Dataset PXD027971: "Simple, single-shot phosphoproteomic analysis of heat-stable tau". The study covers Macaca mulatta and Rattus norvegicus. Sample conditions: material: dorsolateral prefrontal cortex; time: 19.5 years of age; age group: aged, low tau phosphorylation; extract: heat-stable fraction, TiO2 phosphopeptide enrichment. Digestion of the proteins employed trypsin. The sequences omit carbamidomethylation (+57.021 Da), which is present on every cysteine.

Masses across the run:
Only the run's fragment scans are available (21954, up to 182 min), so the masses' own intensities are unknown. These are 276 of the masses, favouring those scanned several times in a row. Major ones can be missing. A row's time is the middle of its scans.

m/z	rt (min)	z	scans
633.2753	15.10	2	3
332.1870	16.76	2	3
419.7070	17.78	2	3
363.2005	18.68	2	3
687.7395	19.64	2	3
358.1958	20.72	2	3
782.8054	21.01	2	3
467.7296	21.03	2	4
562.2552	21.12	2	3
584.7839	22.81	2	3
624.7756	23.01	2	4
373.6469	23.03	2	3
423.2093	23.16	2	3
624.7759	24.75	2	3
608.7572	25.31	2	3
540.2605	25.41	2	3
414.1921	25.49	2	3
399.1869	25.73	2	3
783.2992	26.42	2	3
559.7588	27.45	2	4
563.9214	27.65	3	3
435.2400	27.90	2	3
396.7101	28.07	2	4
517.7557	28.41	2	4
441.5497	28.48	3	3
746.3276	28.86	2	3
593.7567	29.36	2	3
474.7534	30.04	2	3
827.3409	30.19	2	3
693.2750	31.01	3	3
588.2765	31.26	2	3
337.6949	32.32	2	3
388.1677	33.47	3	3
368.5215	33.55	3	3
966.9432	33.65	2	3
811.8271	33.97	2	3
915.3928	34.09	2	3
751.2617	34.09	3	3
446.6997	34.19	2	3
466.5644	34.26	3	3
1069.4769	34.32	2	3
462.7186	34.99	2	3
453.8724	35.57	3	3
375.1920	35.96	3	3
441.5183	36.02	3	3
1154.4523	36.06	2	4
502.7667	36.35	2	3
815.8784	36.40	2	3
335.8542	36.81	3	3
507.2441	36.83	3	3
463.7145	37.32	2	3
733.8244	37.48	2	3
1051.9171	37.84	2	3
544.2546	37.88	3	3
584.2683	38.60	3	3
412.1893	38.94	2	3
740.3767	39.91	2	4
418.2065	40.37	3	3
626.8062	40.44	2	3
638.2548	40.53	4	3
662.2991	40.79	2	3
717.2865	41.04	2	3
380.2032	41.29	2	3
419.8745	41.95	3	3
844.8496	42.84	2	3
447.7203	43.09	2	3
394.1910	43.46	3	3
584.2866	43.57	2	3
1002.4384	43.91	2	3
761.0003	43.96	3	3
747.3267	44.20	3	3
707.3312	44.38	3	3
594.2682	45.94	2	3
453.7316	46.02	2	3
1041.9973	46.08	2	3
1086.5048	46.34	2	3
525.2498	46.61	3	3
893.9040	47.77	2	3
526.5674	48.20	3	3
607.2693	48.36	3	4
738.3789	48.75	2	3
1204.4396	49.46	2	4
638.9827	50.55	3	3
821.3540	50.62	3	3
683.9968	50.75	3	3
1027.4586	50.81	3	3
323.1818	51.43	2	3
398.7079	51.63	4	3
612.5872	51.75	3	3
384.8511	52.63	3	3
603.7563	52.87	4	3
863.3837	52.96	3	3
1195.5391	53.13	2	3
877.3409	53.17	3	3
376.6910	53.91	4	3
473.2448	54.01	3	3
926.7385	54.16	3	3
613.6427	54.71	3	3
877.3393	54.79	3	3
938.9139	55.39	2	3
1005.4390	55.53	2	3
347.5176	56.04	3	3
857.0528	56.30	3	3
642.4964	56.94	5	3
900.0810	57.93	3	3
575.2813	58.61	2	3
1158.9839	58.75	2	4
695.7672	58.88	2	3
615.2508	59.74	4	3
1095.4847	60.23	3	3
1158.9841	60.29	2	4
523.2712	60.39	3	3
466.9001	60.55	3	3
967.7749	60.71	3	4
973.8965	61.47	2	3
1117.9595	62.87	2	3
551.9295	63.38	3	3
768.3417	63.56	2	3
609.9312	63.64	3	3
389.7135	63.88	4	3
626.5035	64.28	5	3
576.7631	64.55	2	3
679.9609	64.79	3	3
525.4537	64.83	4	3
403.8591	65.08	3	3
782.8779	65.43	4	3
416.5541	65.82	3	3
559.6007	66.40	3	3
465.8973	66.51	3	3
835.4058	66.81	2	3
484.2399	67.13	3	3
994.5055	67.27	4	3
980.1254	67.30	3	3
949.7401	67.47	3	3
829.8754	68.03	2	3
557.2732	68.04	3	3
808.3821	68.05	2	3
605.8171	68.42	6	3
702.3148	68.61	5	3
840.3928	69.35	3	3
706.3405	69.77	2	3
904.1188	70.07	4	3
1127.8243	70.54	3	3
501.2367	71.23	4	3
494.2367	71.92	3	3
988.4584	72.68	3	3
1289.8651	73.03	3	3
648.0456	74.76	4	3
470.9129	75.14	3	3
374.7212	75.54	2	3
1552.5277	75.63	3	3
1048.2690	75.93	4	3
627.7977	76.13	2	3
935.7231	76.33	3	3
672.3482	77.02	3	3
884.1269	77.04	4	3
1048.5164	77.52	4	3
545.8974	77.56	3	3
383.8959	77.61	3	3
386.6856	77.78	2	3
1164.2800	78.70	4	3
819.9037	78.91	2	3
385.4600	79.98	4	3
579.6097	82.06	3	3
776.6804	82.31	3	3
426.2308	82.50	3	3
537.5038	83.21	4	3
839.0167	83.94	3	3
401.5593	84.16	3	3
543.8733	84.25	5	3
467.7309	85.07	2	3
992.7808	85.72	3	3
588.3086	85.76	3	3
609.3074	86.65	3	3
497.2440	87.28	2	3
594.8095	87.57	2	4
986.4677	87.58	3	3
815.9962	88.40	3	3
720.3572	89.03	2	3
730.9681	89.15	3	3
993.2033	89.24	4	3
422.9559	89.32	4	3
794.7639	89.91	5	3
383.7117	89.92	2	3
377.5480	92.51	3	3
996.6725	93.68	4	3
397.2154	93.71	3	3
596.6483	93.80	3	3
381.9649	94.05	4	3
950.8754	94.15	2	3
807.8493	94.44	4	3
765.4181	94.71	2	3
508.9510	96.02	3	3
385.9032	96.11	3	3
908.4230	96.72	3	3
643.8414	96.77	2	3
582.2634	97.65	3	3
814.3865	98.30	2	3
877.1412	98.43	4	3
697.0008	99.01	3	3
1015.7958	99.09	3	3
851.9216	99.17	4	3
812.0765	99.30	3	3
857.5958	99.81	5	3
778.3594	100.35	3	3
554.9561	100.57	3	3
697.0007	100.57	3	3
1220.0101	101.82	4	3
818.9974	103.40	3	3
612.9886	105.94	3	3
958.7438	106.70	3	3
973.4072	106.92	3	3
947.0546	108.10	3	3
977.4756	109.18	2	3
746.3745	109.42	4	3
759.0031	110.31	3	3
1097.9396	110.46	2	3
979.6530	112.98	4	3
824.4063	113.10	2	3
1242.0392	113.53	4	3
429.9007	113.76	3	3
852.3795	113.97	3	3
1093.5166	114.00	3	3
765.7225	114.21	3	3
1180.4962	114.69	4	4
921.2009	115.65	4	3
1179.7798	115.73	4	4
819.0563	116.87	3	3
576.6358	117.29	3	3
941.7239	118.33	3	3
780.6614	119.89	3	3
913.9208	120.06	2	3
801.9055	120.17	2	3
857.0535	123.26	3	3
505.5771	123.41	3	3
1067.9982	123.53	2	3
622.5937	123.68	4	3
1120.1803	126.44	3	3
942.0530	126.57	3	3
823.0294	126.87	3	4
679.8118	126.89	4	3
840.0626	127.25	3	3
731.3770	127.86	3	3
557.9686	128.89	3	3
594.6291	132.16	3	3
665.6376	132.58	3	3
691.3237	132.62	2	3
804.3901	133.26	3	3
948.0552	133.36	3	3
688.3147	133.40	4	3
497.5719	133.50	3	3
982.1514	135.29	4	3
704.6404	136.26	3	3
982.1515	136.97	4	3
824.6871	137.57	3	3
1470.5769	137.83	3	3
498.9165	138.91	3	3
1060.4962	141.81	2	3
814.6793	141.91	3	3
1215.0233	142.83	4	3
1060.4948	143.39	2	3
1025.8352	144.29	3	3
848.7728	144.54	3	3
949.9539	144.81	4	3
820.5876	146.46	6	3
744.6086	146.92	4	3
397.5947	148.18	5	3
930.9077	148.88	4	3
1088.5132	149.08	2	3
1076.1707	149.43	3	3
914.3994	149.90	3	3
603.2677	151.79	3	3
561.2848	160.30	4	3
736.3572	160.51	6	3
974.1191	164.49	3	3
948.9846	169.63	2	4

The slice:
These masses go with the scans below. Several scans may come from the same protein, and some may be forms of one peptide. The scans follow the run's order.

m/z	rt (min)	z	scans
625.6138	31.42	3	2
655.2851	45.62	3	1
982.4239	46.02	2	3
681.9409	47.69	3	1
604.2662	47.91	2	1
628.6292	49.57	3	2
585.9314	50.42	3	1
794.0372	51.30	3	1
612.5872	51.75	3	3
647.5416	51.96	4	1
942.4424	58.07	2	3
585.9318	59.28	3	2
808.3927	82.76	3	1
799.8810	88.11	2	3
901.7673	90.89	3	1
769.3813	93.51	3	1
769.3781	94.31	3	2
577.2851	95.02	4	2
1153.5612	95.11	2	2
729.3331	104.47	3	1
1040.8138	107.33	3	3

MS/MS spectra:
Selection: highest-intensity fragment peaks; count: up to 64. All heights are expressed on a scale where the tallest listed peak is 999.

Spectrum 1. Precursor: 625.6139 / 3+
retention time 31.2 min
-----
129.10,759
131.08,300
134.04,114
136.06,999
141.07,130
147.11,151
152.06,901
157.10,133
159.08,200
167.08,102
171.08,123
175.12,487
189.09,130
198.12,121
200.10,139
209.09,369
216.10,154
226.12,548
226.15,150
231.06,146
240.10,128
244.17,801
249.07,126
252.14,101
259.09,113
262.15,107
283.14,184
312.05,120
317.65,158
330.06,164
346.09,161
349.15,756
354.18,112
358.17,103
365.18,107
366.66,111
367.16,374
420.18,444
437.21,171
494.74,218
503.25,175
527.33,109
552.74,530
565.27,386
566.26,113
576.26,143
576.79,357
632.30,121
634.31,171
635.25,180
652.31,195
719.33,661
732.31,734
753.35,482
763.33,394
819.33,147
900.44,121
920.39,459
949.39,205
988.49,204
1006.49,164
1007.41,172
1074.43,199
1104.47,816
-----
Best hit: QPASAQSTPSTSPHSS(+79.97)PK
How sure: 0.90
Not ruled out: QPASAQSTPSTSPHS(+79.97)SPK (prob. 0.10)
Identified fragments (best match): y1 at 147.11, y2 at 244.17, y5 at 635.25, y6 at 732.31, y6++ at 366.66, y7 at 819.33, y8 at 920.39, y9 at 1007.41, y10 at 1104.47, y10++ at 552.74, b2 at 226.12, y1-H2O at 129.10, y2-H2O at 226.15, y3-H3PO4++ at 157.10, y10-H3PO4 at 1006.49, b2-NH3 at 209.09, b4-NH3 at 367.16, b5-H2O at 437.21, b6-H2O at 565.27, b6-NH3 at 566.26, b7-H2O at 652.31, b8-H2O at 753.35, a2 at 198.12

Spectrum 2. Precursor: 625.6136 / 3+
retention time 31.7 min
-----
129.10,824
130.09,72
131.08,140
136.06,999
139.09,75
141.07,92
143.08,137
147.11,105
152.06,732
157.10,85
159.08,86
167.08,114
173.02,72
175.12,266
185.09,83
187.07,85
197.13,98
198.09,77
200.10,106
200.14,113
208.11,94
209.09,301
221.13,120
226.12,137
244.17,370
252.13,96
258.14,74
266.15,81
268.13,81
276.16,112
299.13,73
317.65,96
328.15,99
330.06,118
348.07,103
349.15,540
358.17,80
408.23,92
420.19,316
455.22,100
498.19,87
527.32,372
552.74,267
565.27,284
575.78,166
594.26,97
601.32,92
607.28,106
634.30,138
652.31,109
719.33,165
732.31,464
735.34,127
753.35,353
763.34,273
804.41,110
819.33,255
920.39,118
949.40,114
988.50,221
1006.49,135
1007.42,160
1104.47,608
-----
Same precursor as scan 1. The peaks in common include that scan's y1, y2, y6, y7, y8, y9, y10 and y10++.
Best hit: QPASAQSTPSTSPHSS(+79.97)PK
How sure: 0.75
Not ruled out: QPASAQSTPSTSPHS(+79.97)SPK (prob. 0.25)
Identified fragments (best match): y1 at 147.11, y2 at 244.17, y4 at 498.19, y6 at 732.31, y7 at 819.33, y8 at 920.39, y9 at 1007.42, y10 at 1104.47, y10++ at 552.74, b2 at 226.12, b5 at 455.22, y1-H2O at 129.10, y1-NH3 at 130.09, y3-H3PO4++ at 157.10, y10-H3PO4 at 1006.49, y11-H2O++ at 594.26, b2-H2O at 208.11, b2-NH3 at 209.09, b6-H2O at 565.27, b7-H2O at 652.31, b8-H2O at 753.35, internal ASAQ at 358.17, internal PSTSPH at 607.28

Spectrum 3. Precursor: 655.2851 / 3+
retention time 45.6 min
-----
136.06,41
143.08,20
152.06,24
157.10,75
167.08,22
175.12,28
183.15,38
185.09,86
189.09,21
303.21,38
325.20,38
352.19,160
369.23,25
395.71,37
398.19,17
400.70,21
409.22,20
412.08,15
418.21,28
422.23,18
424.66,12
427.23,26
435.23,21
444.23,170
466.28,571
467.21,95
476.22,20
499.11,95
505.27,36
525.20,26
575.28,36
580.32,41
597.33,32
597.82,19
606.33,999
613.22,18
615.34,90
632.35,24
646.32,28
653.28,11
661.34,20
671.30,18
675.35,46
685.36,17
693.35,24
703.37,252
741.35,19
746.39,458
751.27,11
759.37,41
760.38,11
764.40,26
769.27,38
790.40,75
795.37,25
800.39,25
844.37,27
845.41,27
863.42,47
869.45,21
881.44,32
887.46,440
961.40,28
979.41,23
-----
Best hit: TSS(+79.97)KESS(+79.97)PIPSPTSDRK
How sure: 0.35
Not ruled out: T(+79.97)SSKESS(+79.97)PIPSPTSDRK (prob. 0.15); TS(+79.97)SKESS(+79.97)PIPSPTSDRK (prob. 0.10); TSS(+79.97)KES(+79.97)SPIPSPTSDRK (prob. 0.10)
Identified fragments (best match): y2 at 303.21, y4 at 505.27, y6 at 703.37, y6++ at 352.19, y7 at 790.40, y7++ at 395.71, y8 at 887.46, y8++ at 444.23, b2 at 189.09, b5 at 613.22, y6-H2O at 685.36, y8-H2O at 869.45, y8-H2O++ at 435.23, b7-H3PO4 at 769.27, b9-H3PO4 at 979.41

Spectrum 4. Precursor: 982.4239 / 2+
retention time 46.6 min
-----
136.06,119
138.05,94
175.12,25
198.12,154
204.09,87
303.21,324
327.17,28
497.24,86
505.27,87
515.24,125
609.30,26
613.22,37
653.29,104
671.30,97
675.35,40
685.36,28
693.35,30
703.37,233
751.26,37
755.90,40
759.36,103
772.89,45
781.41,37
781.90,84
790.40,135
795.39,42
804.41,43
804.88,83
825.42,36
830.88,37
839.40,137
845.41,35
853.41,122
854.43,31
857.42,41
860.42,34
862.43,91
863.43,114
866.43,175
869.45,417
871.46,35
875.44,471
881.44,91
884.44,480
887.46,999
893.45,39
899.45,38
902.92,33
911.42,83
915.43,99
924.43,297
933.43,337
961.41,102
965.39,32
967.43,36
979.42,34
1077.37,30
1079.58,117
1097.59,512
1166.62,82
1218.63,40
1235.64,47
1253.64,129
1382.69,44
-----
Best hit: TSS(+79.97)KESS(+79.97)PIPSPTSDRK
How sure: 0.80
Not ruled out: T(+79.97)SSKESS(+79.97)PIPSPTSDRK (prob. 0.10)
Identified fragments (best match): y2 at 303.21, y4 at 505.27, y6 at 703.37, y7 at 790.40, y8 at 887.46, y10 at 1097.59, y14++ at 804.88, b5 at 613.22, y6-H2O at 685.36, y8-H2O at 869.45, y10-H2O at 1079.58, y11-H3PO4 at 1166.62, y12-H3PO4 at 1253.64, y13-H3PO4 at 1382.69, y14-H3PO4++ at 755.90, y15-H3PO4++ at 839.40, b5-H3PO4 at 515.24, b9-H3PO4 at 979.42, precursor-H3PO4++ at 933.43

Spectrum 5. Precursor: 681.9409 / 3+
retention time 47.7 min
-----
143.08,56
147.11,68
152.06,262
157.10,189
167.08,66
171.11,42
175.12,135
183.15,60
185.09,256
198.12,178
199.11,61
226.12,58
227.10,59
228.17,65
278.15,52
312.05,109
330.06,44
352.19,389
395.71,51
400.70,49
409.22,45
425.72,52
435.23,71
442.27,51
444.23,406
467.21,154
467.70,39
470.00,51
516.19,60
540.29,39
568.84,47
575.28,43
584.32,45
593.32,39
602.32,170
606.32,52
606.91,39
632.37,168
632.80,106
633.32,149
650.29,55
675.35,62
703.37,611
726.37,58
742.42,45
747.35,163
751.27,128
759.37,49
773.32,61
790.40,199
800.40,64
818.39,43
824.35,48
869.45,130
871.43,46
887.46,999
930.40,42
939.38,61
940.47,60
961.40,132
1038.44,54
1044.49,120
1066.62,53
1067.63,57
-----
Best hit: T(+79.97)SSKES(+79.97)S(+79.97)PIPSPTSDRK
How sure: 0.20
Not ruled out: T(+79.97)S(+79.97)SKESS(+79.97)PIPSPTSDRK (prob. 0.15); T(+79.97)SS(+79.97)KESS(+79.97)PIPSPTSDRK (prob. 0.15); TS(+79.97)SKES(+79.97)S(+79.97)PIPSPTSDRK (prob. 0.10)
Identified fragments (best match): y1 at 147.11, y5 at 606.32, y6 at 703.37, y6++ at 352.19, y7 at 790.40, y7++ at 395.71, y8 at 887.46, y8++ at 444.23, y11++ at 632.80, y8-H2O at 869.45, y8-H2O++ at 435.23, internal PS-CO at 157.10, internal PS-H2O at 167.08, internal PT-CO at 171.11, internal PS at 185.09, internal PT at 199.11

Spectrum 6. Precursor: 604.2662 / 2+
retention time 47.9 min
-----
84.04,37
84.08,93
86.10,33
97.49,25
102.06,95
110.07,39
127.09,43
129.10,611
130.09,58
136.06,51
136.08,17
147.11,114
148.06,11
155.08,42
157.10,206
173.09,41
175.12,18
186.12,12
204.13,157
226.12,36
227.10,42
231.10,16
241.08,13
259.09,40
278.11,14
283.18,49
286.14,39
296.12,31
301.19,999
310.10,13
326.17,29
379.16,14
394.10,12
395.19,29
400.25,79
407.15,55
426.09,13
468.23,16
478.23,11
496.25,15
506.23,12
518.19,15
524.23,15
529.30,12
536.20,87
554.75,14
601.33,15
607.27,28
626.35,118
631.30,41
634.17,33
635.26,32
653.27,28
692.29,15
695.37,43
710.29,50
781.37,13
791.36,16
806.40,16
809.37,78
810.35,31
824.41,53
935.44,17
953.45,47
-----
Best hit: GVEES(+79.97)PEVPGK
How sure: 0.99
Not ruled out: none
Identified fragments: y1 at 147.11, y2 at 204.13, y3 at 301.19, y4 at 400.25, y5 at 529.30, y6 at 626.35, b2 at 157.10, b3 at 286.14, y1-NH3 at 130.09, y2-H2O at 186.12, y3-H2O at 283.18, y7-H3PO4 at 695.37, y8-H3PO4 at 824.41, y9-H3PO4 at 953.45, b7-H3PO4 at 710.29, b8-H3PO4 at 809.37, a2 at 129.10, internal PG-CO at 127.09, internal PG at 155.08, internal PE at 227.10, internal EE-CO at 231.10, internal EE-H2O at 241.08, internal EE at 259.09, internal PEV at 326.17, internal ES(+79.97)P at 394.10, internal EES(+79.97) at 426.09, imm E-H2O at 84.04, imm K-NH3 at 84.08, imm E at 102.06

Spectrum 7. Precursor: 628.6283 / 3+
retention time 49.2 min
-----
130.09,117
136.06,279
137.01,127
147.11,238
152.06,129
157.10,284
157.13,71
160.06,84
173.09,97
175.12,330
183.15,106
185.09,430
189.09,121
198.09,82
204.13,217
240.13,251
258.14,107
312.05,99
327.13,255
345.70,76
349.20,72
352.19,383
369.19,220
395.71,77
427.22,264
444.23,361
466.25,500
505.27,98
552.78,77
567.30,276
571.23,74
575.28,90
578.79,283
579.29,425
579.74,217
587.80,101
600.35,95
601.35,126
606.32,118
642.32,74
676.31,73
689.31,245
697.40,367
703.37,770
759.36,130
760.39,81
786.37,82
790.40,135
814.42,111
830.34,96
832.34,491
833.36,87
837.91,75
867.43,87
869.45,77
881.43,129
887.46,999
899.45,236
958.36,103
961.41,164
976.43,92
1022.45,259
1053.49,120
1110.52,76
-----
Best hit: TSSKESS(+79.97)PIPSPTSDRK
How sure: 0.65
Not ruled out: TSSKES(+79.97)SPIPSPTSDRK (prob. 0.20); TSS(+79.97)KESSPIPSPTSDRK (prob. 0.10)
Identified fragments (best match): y1 at 147.11, y4 at 505.27, y5 at 606.32, y6 at 703.37, y6++ at 352.19, y7 at 790.40, y7++ at 395.71, y8 at 887.46, y8++ at 444.23, y12++ at 676.31, b2 at 189.09, y1-NH3 at 130.09, y8-H2O at 869.45, b7-H3PO4 at 689.31, b8-H3PO4 at 786.37, b9-H3PO4 at 899.45

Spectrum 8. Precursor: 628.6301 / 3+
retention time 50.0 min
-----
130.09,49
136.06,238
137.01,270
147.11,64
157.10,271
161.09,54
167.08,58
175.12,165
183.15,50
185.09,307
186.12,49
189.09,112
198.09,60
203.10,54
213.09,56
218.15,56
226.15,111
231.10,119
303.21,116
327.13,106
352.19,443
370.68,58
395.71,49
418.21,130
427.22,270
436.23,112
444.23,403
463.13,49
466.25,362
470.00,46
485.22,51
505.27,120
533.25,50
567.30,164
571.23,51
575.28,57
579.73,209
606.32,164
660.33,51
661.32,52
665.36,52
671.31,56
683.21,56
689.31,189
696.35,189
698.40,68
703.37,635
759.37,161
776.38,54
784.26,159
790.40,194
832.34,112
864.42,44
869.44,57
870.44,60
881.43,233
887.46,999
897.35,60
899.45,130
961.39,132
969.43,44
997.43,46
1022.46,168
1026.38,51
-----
Best hit: TSSKESS(+79.97)PIPSPTSDRK
How sure: 0.60
Not ruled out: TSS(+79.97)KESSPIPSPTSDRK (prob. 0.20); TSSKES(+79.97)SPIPSPTSDRK (prob. 0.15)
Identified fragments (best match): y1 at 147.11, y2 at 303.21, y4 at 505.27, y5 at 606.32, y6 at 703.37, y6++ at 352.19, y7 at 790.40, y7++ at 395.71, y8 at 887.46, y8++ at 444.23, b2 at 189.09, b9 at 997.43, y1-NH3 at 130.09, y8-H2O at 869.44, b7-H3PO4 at 689.31, b9-H3PO4 at 899.45, a2 at 161.09, a9 at 969.43, internal PS-CO at 157.10, internal PS-H2O at 167.08, internal PS at 185.09, y8-H2O isotope at 870.44

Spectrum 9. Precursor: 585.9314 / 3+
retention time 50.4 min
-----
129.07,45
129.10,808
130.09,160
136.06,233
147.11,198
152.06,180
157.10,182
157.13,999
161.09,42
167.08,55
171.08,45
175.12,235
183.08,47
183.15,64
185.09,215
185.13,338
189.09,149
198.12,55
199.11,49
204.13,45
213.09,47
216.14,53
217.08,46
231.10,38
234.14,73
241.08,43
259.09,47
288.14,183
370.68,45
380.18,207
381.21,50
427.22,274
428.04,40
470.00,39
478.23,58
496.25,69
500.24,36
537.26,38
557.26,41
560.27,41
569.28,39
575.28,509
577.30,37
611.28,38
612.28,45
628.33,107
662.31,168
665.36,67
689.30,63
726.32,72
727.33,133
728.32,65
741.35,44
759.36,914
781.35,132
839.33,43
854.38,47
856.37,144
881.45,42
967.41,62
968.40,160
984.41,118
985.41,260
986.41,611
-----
Best hit: TSSKESS(+79.97)PIPSPTSDR
How sure: 0.60
Not ruled out: TSSKES(+79.97)SPIPSPTSDR (prob. 0.25)
Identified fragments (best match): y1 at 175.12, y4 at 478.23, y5 at 575.28, y5++ at 288.14, y6 at 662.31, y7 at 759.36, y7++ at 380.18, b2 at 189.09, y7-H2O at 741.35, b2-H2O at 171.08, b7-H3PO4 at 689.30, a2 at 161.09

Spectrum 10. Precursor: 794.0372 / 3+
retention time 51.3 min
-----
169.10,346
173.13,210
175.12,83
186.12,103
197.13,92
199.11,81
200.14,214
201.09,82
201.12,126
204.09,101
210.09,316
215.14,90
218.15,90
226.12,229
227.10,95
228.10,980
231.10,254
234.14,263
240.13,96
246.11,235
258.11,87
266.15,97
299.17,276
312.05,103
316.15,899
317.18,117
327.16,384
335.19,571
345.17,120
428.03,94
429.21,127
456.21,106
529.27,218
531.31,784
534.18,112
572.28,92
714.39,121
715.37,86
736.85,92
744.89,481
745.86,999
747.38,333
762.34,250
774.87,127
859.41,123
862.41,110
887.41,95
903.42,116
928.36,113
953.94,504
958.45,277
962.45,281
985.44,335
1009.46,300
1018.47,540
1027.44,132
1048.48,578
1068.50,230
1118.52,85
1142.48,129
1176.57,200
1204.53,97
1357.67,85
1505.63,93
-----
Best hit: GSTVETEQKEDKGEDSEPVTSK
How sure: 0.99
Not ruled out: none
Identified fragments: y2 at 234.14, y3 at 335.19, y5 at 531.31, y7 at 747.38, y8 at 862.41, y10 at 1048.48, y11 at 1176.57, y14++ at 774.87, y16++ at 903.42, y17++ at 953.94, y18++ at 1018.47, y20++ at 1118.52, b3 at 246.11, b4 at 345.17, b11 at 1204.53, y3-H2O at 317.18, y18-H2O++ at 1009.46, b3-H2O at 228.10, b4-H2O at 327.16, b5-H2O at 456.21, internal TV-CO at 173.13, internal KG at 186.12, internal PV at 197.13, internal EP-CO at 199.11, internal TV at 201.12, internal EP at 227.10, internal ET at 231.10, internal EQ at 258.11

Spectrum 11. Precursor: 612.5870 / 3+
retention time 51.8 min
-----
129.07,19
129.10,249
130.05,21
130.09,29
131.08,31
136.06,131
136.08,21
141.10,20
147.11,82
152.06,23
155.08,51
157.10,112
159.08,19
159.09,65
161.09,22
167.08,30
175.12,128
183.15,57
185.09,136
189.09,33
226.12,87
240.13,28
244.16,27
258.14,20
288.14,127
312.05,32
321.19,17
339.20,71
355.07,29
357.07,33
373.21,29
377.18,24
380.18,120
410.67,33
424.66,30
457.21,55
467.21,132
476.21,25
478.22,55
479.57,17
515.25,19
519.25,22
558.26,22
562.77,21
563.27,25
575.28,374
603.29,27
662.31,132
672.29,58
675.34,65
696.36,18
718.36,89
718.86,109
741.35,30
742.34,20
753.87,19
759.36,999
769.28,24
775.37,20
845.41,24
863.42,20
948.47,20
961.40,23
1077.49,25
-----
Best hit: TSSKES(+79.97)S(+79.97)PIPSPTSDR
How sure: 0.45
Not ruled out: TSS(+79.97)KESS(+79.97)PIPSPTSDR (prob. 0.35); TSS(+79.97)KES(+79.97)SPIPSPTSDR (prob. 0.10)
Identified fragments (best match): y1 at 175.12, y3 at 377.18, y4 at 478.22, y5 at 575.28, y5++ at 288.14, y6 at 662.31, y7 at 759.36, y7++ at 380.18, b2 at 189.09, y7-H2O at 741.35, b5-H2O at 515.25, a2 at 161.09, internal PS-CO at 157.10, internal PS-H2O at 167.08, internal PS at 185.09, internal KE-H2O at 240.13, internal KE at 258.14

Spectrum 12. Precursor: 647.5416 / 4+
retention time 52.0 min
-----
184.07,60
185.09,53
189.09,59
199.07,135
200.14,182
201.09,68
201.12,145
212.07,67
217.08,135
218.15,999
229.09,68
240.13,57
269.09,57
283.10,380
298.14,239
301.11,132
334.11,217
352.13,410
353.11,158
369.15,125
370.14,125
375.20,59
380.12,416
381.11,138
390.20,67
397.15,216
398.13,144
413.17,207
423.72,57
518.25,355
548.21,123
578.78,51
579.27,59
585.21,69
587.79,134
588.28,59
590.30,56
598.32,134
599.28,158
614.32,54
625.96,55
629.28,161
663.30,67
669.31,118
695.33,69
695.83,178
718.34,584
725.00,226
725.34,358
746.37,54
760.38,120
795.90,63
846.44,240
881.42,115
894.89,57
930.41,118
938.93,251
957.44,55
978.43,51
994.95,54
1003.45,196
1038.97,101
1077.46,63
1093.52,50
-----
Best hit: EGNNPAENGDAKTDQ(+0.98)AQKAEGAGDAK
How sure: 0.45
Not ruled out: EGNNPAENGDAKTDQAQ(+0.98)KAEGAGDAK (prob. 0.35); EGNNPAEN(+0.98)GDAKTDQAQKAEGAGDAK (prob. 0.10)
Identified fragments (best match): y2 at 218.15, y4 at 390.20, y6 at 518.25, y8 at 718.34, y9 at 846.44, y9++ at 423.72, y12++ at 587.79, y14++ at 695.83, y18++ at 881.42, y19+++ at 625.96, y22+++ at 725.00, b3 at 301.11, y2-H2O at 200.14, y2-NH3 at 201.12, y7-H2O at 629.28, y12-H2O++ at 578.78, y12-NH3++ at 579.27, b3-H2O at 283.10, b4-H2O at 397.15, b4-NH3 at 398.13, internal TD-CO at 189.09, internal TD-H2O at 199.07, internal AE at 201.09, internal TD at 217.08, internal NN at 229.09, internal PAE at 298.14, y22+++ isotope at 725.34

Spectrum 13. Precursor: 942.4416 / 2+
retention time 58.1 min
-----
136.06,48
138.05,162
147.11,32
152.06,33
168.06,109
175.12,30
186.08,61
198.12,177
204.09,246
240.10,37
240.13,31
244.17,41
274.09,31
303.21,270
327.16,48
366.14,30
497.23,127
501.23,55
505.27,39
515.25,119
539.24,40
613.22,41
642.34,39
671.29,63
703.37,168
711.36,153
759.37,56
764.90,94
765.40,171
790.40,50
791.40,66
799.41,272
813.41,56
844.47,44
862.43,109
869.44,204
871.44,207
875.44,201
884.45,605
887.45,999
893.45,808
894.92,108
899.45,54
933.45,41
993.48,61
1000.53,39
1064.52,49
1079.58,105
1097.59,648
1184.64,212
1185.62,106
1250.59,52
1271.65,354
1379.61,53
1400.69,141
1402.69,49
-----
Best hit: TSS(+79.97)KESSPIPSPTSDRK
How sure: 0.80
Not ruled out: T(+79.97)SSKESSPIPSPTSDRK (prob. 0.10); TS(+79.97)SKESSPIPSPTSDRK (prob. 0.05)
Identified fragments (best match): y1 at 147.11, y2 at 303.21, y4 at 505.27, y6 at 703.37, y7 at 790.40, y8 at 887.45, y9 at 1000.53, y10 at 1097.59, y11 at 1184.64, y12 at 1271.65, y13 at 1400.69, y14++ at 764.90, b5 at 613.22, b13 at 1379.61, y8-H2O at 869.44, y10-H2O at 1079.58, y15-H3PO4++ at 799.41, b5-H3PO4 at 515.25, b9-H3PO4 at 899.45, precursor-H3PO4++ at 893.45, y14++ isotope at 765.40

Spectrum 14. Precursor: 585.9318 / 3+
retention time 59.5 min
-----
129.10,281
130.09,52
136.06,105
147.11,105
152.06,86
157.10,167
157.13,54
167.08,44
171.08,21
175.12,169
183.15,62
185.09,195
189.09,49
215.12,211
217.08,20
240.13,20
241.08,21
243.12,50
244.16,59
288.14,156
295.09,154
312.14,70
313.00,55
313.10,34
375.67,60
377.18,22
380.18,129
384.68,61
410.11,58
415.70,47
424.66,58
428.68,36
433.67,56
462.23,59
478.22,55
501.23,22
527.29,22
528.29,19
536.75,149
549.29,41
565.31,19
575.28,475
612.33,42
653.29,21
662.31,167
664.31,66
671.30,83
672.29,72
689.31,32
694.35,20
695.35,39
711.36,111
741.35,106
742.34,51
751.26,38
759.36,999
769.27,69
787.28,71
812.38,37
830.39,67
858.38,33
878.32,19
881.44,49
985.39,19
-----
Best hit: TSSKESS(+79.97)PIPSPTSDR
How sure: 0.60
Not ruled out: TSSKES(+79.97)SPIPSPTSDR (prob. 0.25); TSS(+79.97)KESSPIPSPTSDR (prob. 0.10)
Identified fragments (best match): y1 at 175.12, y3 at 377.18, y4 at 478.22, y5 at 575.28, y5++ at 288.14, y6 at 662.31, y7 at 759.36, y7++ at 380.18, b2 at 189.09, b7 at 787.28, y7-H2O at 741.35, b2-H2O at 171.08, b7-H3PO4 at 689.31, b7-H2O at 769.27, b8-H2O++ at 433.67, internal PS-CO at 157.10, internal PS-H2O at 167.08, internal PS at 185.09, internal ES at 217.08

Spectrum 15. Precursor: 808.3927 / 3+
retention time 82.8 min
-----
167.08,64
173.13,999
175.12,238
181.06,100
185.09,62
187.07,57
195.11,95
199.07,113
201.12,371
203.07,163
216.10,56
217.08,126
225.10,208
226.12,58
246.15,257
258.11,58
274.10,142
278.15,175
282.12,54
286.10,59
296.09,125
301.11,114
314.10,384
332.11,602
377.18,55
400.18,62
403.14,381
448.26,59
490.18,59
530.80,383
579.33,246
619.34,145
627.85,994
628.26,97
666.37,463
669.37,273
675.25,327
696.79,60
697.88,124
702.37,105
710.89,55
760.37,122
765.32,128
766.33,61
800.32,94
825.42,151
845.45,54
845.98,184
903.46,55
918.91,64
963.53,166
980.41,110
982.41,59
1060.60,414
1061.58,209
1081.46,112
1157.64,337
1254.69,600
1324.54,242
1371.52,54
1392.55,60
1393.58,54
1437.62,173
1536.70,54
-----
Best hit: (+42.01)-SSDASQGVITT(+79.97)PPPPSIPHKER
How sure: 0.98
Not ruled out: none
Identified fragments: y1 at 175.12, y5 at 666.37, y8 at 963.53, y9 at 1060.60, y9++ at 530.80, y10 at 1157.64, y10++ at 579.33, y11 at 1254.69, y11++ at 627.85, y14++ at 825.42, y16++ at 903.46, b2 at 217.08, b3 at 332.11, b4 at 403.14, b5 at 490.18, b7 at 675.25, y11-NH3++ at 619.34, y12-H3PO4++ at 669.37, b2-H2O at 199.07, b3-H2O at 314.10, internal PS-H2O at 167.08, internal SI-CO at 173.13, internal PS at 185.09, internal DA at 187.07, internal PP at 195.11, internal SI at 201.12, internal SD at 203.07, internal SQ at 216.10, internal SDA at 274.10

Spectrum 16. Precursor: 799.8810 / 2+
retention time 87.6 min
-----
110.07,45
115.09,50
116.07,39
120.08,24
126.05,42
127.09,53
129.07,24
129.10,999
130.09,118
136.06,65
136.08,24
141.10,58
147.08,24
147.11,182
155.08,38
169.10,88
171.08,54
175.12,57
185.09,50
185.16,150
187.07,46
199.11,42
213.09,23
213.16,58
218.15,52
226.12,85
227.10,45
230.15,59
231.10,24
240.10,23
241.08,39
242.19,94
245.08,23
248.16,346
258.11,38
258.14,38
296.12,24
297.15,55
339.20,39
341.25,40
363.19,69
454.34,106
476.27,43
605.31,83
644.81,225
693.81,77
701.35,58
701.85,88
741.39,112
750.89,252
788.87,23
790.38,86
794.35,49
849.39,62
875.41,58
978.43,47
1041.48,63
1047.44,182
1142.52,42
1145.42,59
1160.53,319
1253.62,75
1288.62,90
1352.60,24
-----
Best hit: VLKIS(+79.97)EEDELDTK
How sure: 0.99
Not ruled out: none
Identified fragments: y1 at 147.11, y2 at 248.16, y3 at 363.19, y4 at 476.27, y5 at 605.31, y7 at 849.39, y8 at 978.43, y9 at 1145.42, y11++ at 693.81, b2 at 213.16, b3 at 341.25, b4 at 454.34, y1-H2O at 129.10, y1-NH3 at 130.09, y2-H2O at 230.15, y9-H3PO4 at 1047.44, y10-H3PO4 at 1160.53, y11-H3PO4 at 1288.62, y11-H3PO4++ at 644.81, y12-H3PO4++ at 701.35, b11-H3PO4 at 1253.62, a2 at 185.16, precursor-H3PO4++ at 750.89, internal LK at 242.19, internal ED at 245.08, y12-H3PO4++ isotope at 701.85

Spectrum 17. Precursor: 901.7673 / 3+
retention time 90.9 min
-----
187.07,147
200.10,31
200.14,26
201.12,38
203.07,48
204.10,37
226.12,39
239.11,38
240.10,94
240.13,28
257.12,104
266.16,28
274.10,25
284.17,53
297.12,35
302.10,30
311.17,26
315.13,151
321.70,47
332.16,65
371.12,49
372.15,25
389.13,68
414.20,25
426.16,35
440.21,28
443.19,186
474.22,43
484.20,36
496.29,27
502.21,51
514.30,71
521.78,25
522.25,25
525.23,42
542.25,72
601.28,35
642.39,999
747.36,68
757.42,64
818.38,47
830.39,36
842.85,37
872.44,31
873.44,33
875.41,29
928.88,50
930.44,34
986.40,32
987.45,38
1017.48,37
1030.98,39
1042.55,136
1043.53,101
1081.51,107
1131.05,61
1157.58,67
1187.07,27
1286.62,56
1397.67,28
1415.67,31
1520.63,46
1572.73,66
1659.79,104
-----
Best hit: DAQQVTSNSLSGTQEDGLDDPRLEK
How sure: 0.90
Not ruled out: none
Identified fragments: y5 at 642.39, y5++ at 321.70, y6 at 757.42, y7 at 872.44, y9 at 1042.55, y9++ at 521.78, y10 at 1157.58, y11 at 1286.62, y14 at 1572.73, y15 at 1659.79, y15++ at 830.39, y17++ at 930.44, y19++ at 1030.98, y20++ at 1081.51, y21++ at 1131.05, b2 at 187.07, b3 at 315.13, b4 at 443.19, b5 at 542.25, y12-NH3 at 1397.67, b3-H2O at 297.12, b4-NH3 at 426.16, b5-NH3 at 525.23, internal AQ at 200.10, internal VT at 201.12, internal QQ at 257.12, internal EDG at 302.10, internal PRLE at 496.29, y7 isotope at 873.44

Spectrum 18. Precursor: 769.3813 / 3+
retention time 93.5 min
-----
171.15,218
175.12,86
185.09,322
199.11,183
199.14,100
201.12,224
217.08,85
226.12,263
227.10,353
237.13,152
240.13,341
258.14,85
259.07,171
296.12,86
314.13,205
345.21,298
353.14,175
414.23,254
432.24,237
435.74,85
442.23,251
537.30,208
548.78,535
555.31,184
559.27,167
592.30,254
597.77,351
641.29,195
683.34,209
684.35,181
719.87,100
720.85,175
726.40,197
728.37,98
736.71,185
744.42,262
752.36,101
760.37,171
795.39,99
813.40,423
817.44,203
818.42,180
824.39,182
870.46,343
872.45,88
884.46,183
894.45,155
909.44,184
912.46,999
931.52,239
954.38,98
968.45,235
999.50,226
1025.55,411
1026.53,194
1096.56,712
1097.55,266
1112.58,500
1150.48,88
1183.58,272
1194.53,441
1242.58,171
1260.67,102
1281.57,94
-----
Best hit: SPEKIEEVLSPEGS(+79.97)PSKSPTK
How sure: 0.45
Not ruled out: SPEKIEEVLSPEGSPSKS(+79.97)PTK (prob. 0.25); SPEKIEEVLSPEGSPS(+79.97)KSPTK (prob. 0.15)
Identified fragments (best match): y3 at 345.21, y4 at 432.24, y7 at 744.42, y9 at 968.45, y11 at 1194.53, y11++ at 597.77, y12 at 1281.57, y12++ at 641.29, b2 at 185.09, b3 at 314.13, b4 at 442.23, b5 at 555.31, b6 at 684.35, b7 at 813.40, b8 at 912.46, b9 at 1025.55, b10 at 1112.58, y4-H2O at 414.23, y7-H2O at 726.40, y9-H3PO4 at 870.46, y9-H3PO4++ at 435.74, y10-H3PO4 at 999.50, y11-H3PO4 at 1096.56, y11-H3PO4++ at 548.78, y12-H3PO4 at 1183.58, y12-H3PO4++ at 592.30, b3-H2O at 296.12, b5-H2O at 537.30, b7-H2O at 795.39, b8-H2O at 894.45, precursor-H3PO4+++ at 736.71, internal PT at 199.11, internal LS at 201.12, internal PE at 227.10, internal EK-H2O at 240.13, internal EK at 258.14

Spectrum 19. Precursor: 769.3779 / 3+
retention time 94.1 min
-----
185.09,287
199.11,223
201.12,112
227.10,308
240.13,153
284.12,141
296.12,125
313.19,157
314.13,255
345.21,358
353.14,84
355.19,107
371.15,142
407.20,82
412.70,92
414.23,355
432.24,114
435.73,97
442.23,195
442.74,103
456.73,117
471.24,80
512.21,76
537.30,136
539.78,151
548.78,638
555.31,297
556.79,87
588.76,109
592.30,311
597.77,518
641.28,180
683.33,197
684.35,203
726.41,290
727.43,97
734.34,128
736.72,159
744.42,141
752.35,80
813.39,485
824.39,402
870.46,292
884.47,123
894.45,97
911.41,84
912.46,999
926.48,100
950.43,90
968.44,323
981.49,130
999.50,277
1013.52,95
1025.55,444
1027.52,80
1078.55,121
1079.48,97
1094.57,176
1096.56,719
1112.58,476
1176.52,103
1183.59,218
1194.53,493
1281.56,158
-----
Best hit: SPEKIEEVLSPEGSPSKS(+79.97)PTK
How sure: 0.90
Not ruled out: none
Identified fragments: y3 at 345.21, y4 at 512.21, y7 at 824.39, y7++ at 412.70, y8 at 911.41, y9 at 968.44, y11 at 1194.53, y11++ at 597.77, y12 at 1281.56, y12++ at 641.28, b2 at 185.09, b3 at 314.13, b4 at 442.23, b5 at 555.31, b6 at 684.35, b7 at 813.39, b8 at 912.46, b8++ at 456.73, b9 at 1025.55, b10 at 1112.58, b10++ at 556.79, y4-H3PO4 at 414.23, y7-H3PO4 at 726.41, y9-H3PO4 at 870.46, y9-H2O at 950.43, y9-H3PO4++ at 435.73, y10-H3PO4 at 999.50, y10-H2O at 1079.48, y11-H3PO4 at 1096.56, y11-H2O at 1176.52, y11-H3PO4++ at 548.78, y11-H2O++ at 588.76, y12-H3PO4 at 1183.59, y12-H3PO4++ at 592.30, b3-H2O at 296.12, b5-H2O at 537.30, b8-H2O at 894.45, b10-H2O at 1094.57, a8 at 884.47, precursor-H3PO4+++ at 736.72, internal PT at 199.11, internal LS at 201.12, internal PE at 227.10, internal PEG at 284.12, internal PSK at 313.19, internal PEK at 355.19, internal SPEG at 371.15, internal IEEV at 471.24

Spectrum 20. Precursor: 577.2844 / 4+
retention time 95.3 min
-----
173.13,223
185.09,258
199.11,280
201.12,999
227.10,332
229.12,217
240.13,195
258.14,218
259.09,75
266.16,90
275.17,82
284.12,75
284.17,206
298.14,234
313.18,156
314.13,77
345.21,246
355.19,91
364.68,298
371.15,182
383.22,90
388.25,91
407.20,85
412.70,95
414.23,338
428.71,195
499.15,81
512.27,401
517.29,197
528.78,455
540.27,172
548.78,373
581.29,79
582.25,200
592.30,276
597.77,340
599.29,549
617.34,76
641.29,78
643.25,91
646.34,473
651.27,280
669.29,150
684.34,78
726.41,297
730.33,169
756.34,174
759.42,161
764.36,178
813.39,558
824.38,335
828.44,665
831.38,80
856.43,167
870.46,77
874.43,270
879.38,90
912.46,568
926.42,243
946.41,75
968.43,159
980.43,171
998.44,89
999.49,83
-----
Same neutral mass as scan 19, in a different charge state. Shared peaks include that scan's b7, b8, y3, y7, y7++, y9, y11++ and y12++.
Best hit: SPEKIEEVLSPEGSPSKS(+79.97)PTK
How sure: 0.95
Not ruled out: none
Identified fragments: y3 at 345.21, y7 at 824.38, y7++ at 412.70, y9 at 968.43, y11++ at 597.77, y12++ at 641.29, b2 at 185.09, b3 at 314.13, b6 at 684.34, b7 at 813.39, b7++ at 407.20, b8 at 912.46, y4-H3PO4 at 414.23, y7-H3PO4 at 726.41, y9-H3PO4 at 870.46, y11-H3PO4++ at 548.78, y12-H3PO4++ at 592.30, internal PEG at 284.12, internal PSK at 313.18, internal PEK at 355.19, internal SPEG at 371.15

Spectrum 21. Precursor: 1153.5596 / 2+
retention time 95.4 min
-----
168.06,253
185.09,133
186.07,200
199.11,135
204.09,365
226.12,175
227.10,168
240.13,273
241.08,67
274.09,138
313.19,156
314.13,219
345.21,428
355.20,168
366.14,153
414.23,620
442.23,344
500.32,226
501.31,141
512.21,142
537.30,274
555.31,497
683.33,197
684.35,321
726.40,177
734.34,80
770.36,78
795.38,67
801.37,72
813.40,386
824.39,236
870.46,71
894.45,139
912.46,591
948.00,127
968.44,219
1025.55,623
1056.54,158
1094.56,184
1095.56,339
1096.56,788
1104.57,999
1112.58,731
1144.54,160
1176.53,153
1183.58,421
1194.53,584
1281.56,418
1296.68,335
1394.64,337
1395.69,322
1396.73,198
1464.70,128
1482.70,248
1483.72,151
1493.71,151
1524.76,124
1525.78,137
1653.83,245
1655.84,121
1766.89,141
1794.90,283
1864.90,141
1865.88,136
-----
The same neutral mass as scan 20, at another charge and at about the same time. Recurring here: scan 20's b2, b3, b6, b7, b8, y3, y7 and y9.
Best hit: SPEKIEEVLSPEGSPSKS(+79.97)PTK
How sure: 0.95
Not ruled out: none
Identified fragments: y3 at 345.21, y4 at 512.21, y7 at 824.39, y9 at 968.44, y11 at 1194.53, y12 at 1281.56, y13 at 1394.64, y14 at 1493.71, b2 at 185.09, b3 at 314.13, b4 at 442.23, b5 at 555.31, b6 at 684.35, b7 at 813.40, b8 at 912.46, b9 at 1025.55, b10 at 1112.58, b13 at 1395.69, b17 at 1794.90, y4-H3PO4 at 414.23, y7-H3PO4 at 726.40, y9-H3PO4 at 870.46, y11-H3PO4 at 1096.56, y11-H2O at 1176.53, y12-H3PO4 at 1183.58, y13-H3PO4 at 1296.68, y16-H3PO4 at 1653.83, y17-H3PO4 at 1766.89, y18-H3PO4++ at 948.00, b5-H2O at 537.30, b7-H2O at 795.38, b8-H2O at 894.45, b10-H2O at 1094.56, b14-H2O at 1464.70, precursor-H3PO4++ at 1104.57, precursor-H2O++ at 1144.54, internal PT at 199.11, internal PE at 227.10, internal PSK at 313.19, internal PEK at 355.20

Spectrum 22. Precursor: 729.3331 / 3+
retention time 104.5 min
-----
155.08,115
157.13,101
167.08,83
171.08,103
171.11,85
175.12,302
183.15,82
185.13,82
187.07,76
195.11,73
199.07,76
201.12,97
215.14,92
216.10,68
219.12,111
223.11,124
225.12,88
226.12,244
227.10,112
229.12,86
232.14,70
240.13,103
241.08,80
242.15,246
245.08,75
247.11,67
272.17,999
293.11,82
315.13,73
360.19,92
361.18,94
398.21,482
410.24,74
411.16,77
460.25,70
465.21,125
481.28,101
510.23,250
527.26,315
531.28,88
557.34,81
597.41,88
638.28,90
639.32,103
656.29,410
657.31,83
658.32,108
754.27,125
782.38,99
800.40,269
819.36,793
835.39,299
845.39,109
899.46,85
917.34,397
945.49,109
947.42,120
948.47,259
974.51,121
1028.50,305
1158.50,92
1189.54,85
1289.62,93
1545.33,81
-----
Best hit: ALGPAATM(+15.99)AVELQYEEGS(+79.97)PR
How sure: 0.99
Not ruled out: none
Identified fragments: y1 at 175.12, y2 at 272.17, y6 at 754.27, y7 at 917.34, b2 at 185.13, b3 at 242.15, b5 at 410.24, b6 at 481.28, b9 at 800.40, b10 at 899.46, b11 at 1028.50, y4-H3PO4 at 398.21, y5-H3PO4 at 527.26, y6-H3PO4 at 656.29, y7-H3PO4 at 819.36, y8-H3PO4 at 947.42, y10-H3PO4 at 1189.54, b9-H2O at 782.38, a2 at 157.13, internal GP at 155.08, internal LG at 171.11, internal EG at 187.07, internal VE-CO at 201.12, internal GPA at 226.12, internal VE at 229.12, internal PAA at 240.13, internal YE at 293.11

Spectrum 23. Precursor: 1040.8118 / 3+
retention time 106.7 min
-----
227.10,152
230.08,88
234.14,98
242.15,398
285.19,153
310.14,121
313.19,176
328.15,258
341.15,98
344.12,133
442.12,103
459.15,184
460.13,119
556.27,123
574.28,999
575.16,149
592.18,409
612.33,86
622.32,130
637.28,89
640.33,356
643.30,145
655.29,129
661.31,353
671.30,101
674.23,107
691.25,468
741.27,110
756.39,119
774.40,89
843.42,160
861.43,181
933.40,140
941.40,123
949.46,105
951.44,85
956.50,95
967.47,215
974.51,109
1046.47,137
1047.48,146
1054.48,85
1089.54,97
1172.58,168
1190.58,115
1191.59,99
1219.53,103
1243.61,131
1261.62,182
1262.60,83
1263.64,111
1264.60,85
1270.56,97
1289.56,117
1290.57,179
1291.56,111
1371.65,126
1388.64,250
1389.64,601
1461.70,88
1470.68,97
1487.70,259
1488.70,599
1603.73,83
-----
Best hit: AGLAPETPETPAGAS(+79.97)ETAQATDLSLSPGGESK
How sure: 0.45
Not ruled out: AGLAPETPETPAGASET(+79.97)AQATDLSLSPGGESK (prob. 0.25); AGLAPETPETPAGASETAQAT(+79.97)DLSLSPGGESK (prob. 0.10); AGLAPETPET(+79.97)PAGASETAQATDLSLSPGGESK (prob. 0.10)
Identified fragments (best match): y2 at 234.14, y6 at 574.28, y7 at 661.31, y8 at 774.40, y9 at 861.43, y10 at 974.51, y11 at 1089.54, y12 at 1190.58, y13 at 1261.62, b3 at 242.15, b4 at 313.19, b7 at 640.33, b10 at 967.47, y6-H2O at 556.27, y7-H2O at 643.30, y8-H2O at 756.39, y9-H2O at 843.42, y10-H2O at 956.50, y12-H2O at 1172.58, y13-H2O at 1243.61, b7-H2O at 622.32, b10-H2O at 949.46, a4 at 285.19, a7 at 612.33, internal PE at 227.10, internal PET-H2O at 310.14, internal PET at 328.15, internal PGGE at 341.15, internal PETPET at 655.29

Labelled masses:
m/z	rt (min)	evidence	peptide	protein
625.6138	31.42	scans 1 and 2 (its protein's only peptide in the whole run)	QPASAQSTPSTSPHSS(+79.97)PK (site uncertain)	Putative monooxygenase p33MONOX (A0A1D5QAK4) (rests on one peptide)
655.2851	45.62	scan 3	TSS(+79.97)KESS(+79.97)PIPSPTSDRK (only a guess)	SPTBN1, if the peptide is right
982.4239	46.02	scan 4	TSS(+79.97)KESS(+79.97)PIPSPTSDRK (site uncertain)	SPTBN1
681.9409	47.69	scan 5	T(+79.97)SSKES(+79.97)S(+79.97)PIPSPTSDRK (only a guess)	SPTBN1, if the peptide is right
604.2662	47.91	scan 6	GVEES(+79.97)PEVPGK	PRRT2
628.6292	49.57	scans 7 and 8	TSSKESS(+79.97)PIPSPTSDRK (site uncertain)	SPTBN1
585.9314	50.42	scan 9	TSSKESS(+79.97)PIPSPTSDR (site uncertain)	SPTBN1
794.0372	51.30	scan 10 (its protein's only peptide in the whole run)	GSTVETEQKEDKGEDSEPVTSK	ENAH (rests on one peptide)
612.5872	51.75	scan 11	TSSKES(+79.97)S(+79.97)PIPSPTSDR (site uncertain)	SPTBN1
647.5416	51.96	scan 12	EGNNPAENGDAKTDQ(+0.98)AQKAEGAGDAK (site uncertain)	Non-histone chromosomal protein HMG-17 (A0A8J8Y6A8)
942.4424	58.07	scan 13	TSS(+79.97)KESSPIPSPTSDRK (site uncertain)	SPTBN1
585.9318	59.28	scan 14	TSSKESS(+79.97)PIPSPTSDR (site uncertain)	SPTBN1
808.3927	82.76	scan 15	(+42.01)-SSDASQGVITT(+79.97)PPPPSIPHKER	ADD3
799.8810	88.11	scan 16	VLKIS(+79.97)EEDELDTK	Pea15
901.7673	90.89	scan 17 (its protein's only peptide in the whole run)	DAQQVTSNSLSGTQEDGLDDPRLEK	LRPAP1 (rests on one peptide)
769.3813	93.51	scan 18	SPEKIEEVLSPEGS(+79.97)PSKSPTK (site uncertain)	ADD3
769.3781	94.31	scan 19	SPEKIEEVLSPEGSPSKS(+79.97)PTK	ADD3
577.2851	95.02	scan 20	SPEKIEEVLSPEGSPSKS(+79.97)PTK	ADD3
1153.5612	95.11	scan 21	SPEKIEEVLSPEGSPSKS(+79.97)PTK	ADD3
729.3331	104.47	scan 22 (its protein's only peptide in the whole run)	ALGPAATM(+15.99)AVELQYEEGS(+79.97)PR	C2CD2L (rests on one peptide)
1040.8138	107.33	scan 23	AGLAPETPETPAGAS(+79.97)ETAQATDLSLSPGGESK (site uncertain)	PRRT2

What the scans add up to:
- Scans 4, 7, 8, 9, 11, 13 and 14: 2 peptides of Spectrin beta chain (SPTBN1, I0FIZ4). These scans cover residues 2159-2175 of its 2364 residues. Scans 3 and 5 may belong here too.
- Scans 6 and 23: 2 peptides of Proline rich transmembrane protein 2 (PRRT2, F6YBL7). These scans cover residues 13-23 and 65-96 of its 340 residues.
- Scans 15, 18, 19, 20 and 21: 2 peptides of Gamma-adducin isoform a (ADD3, I0FKC7). These scans cover residues 2-23 and 664-684 of its 706 residues.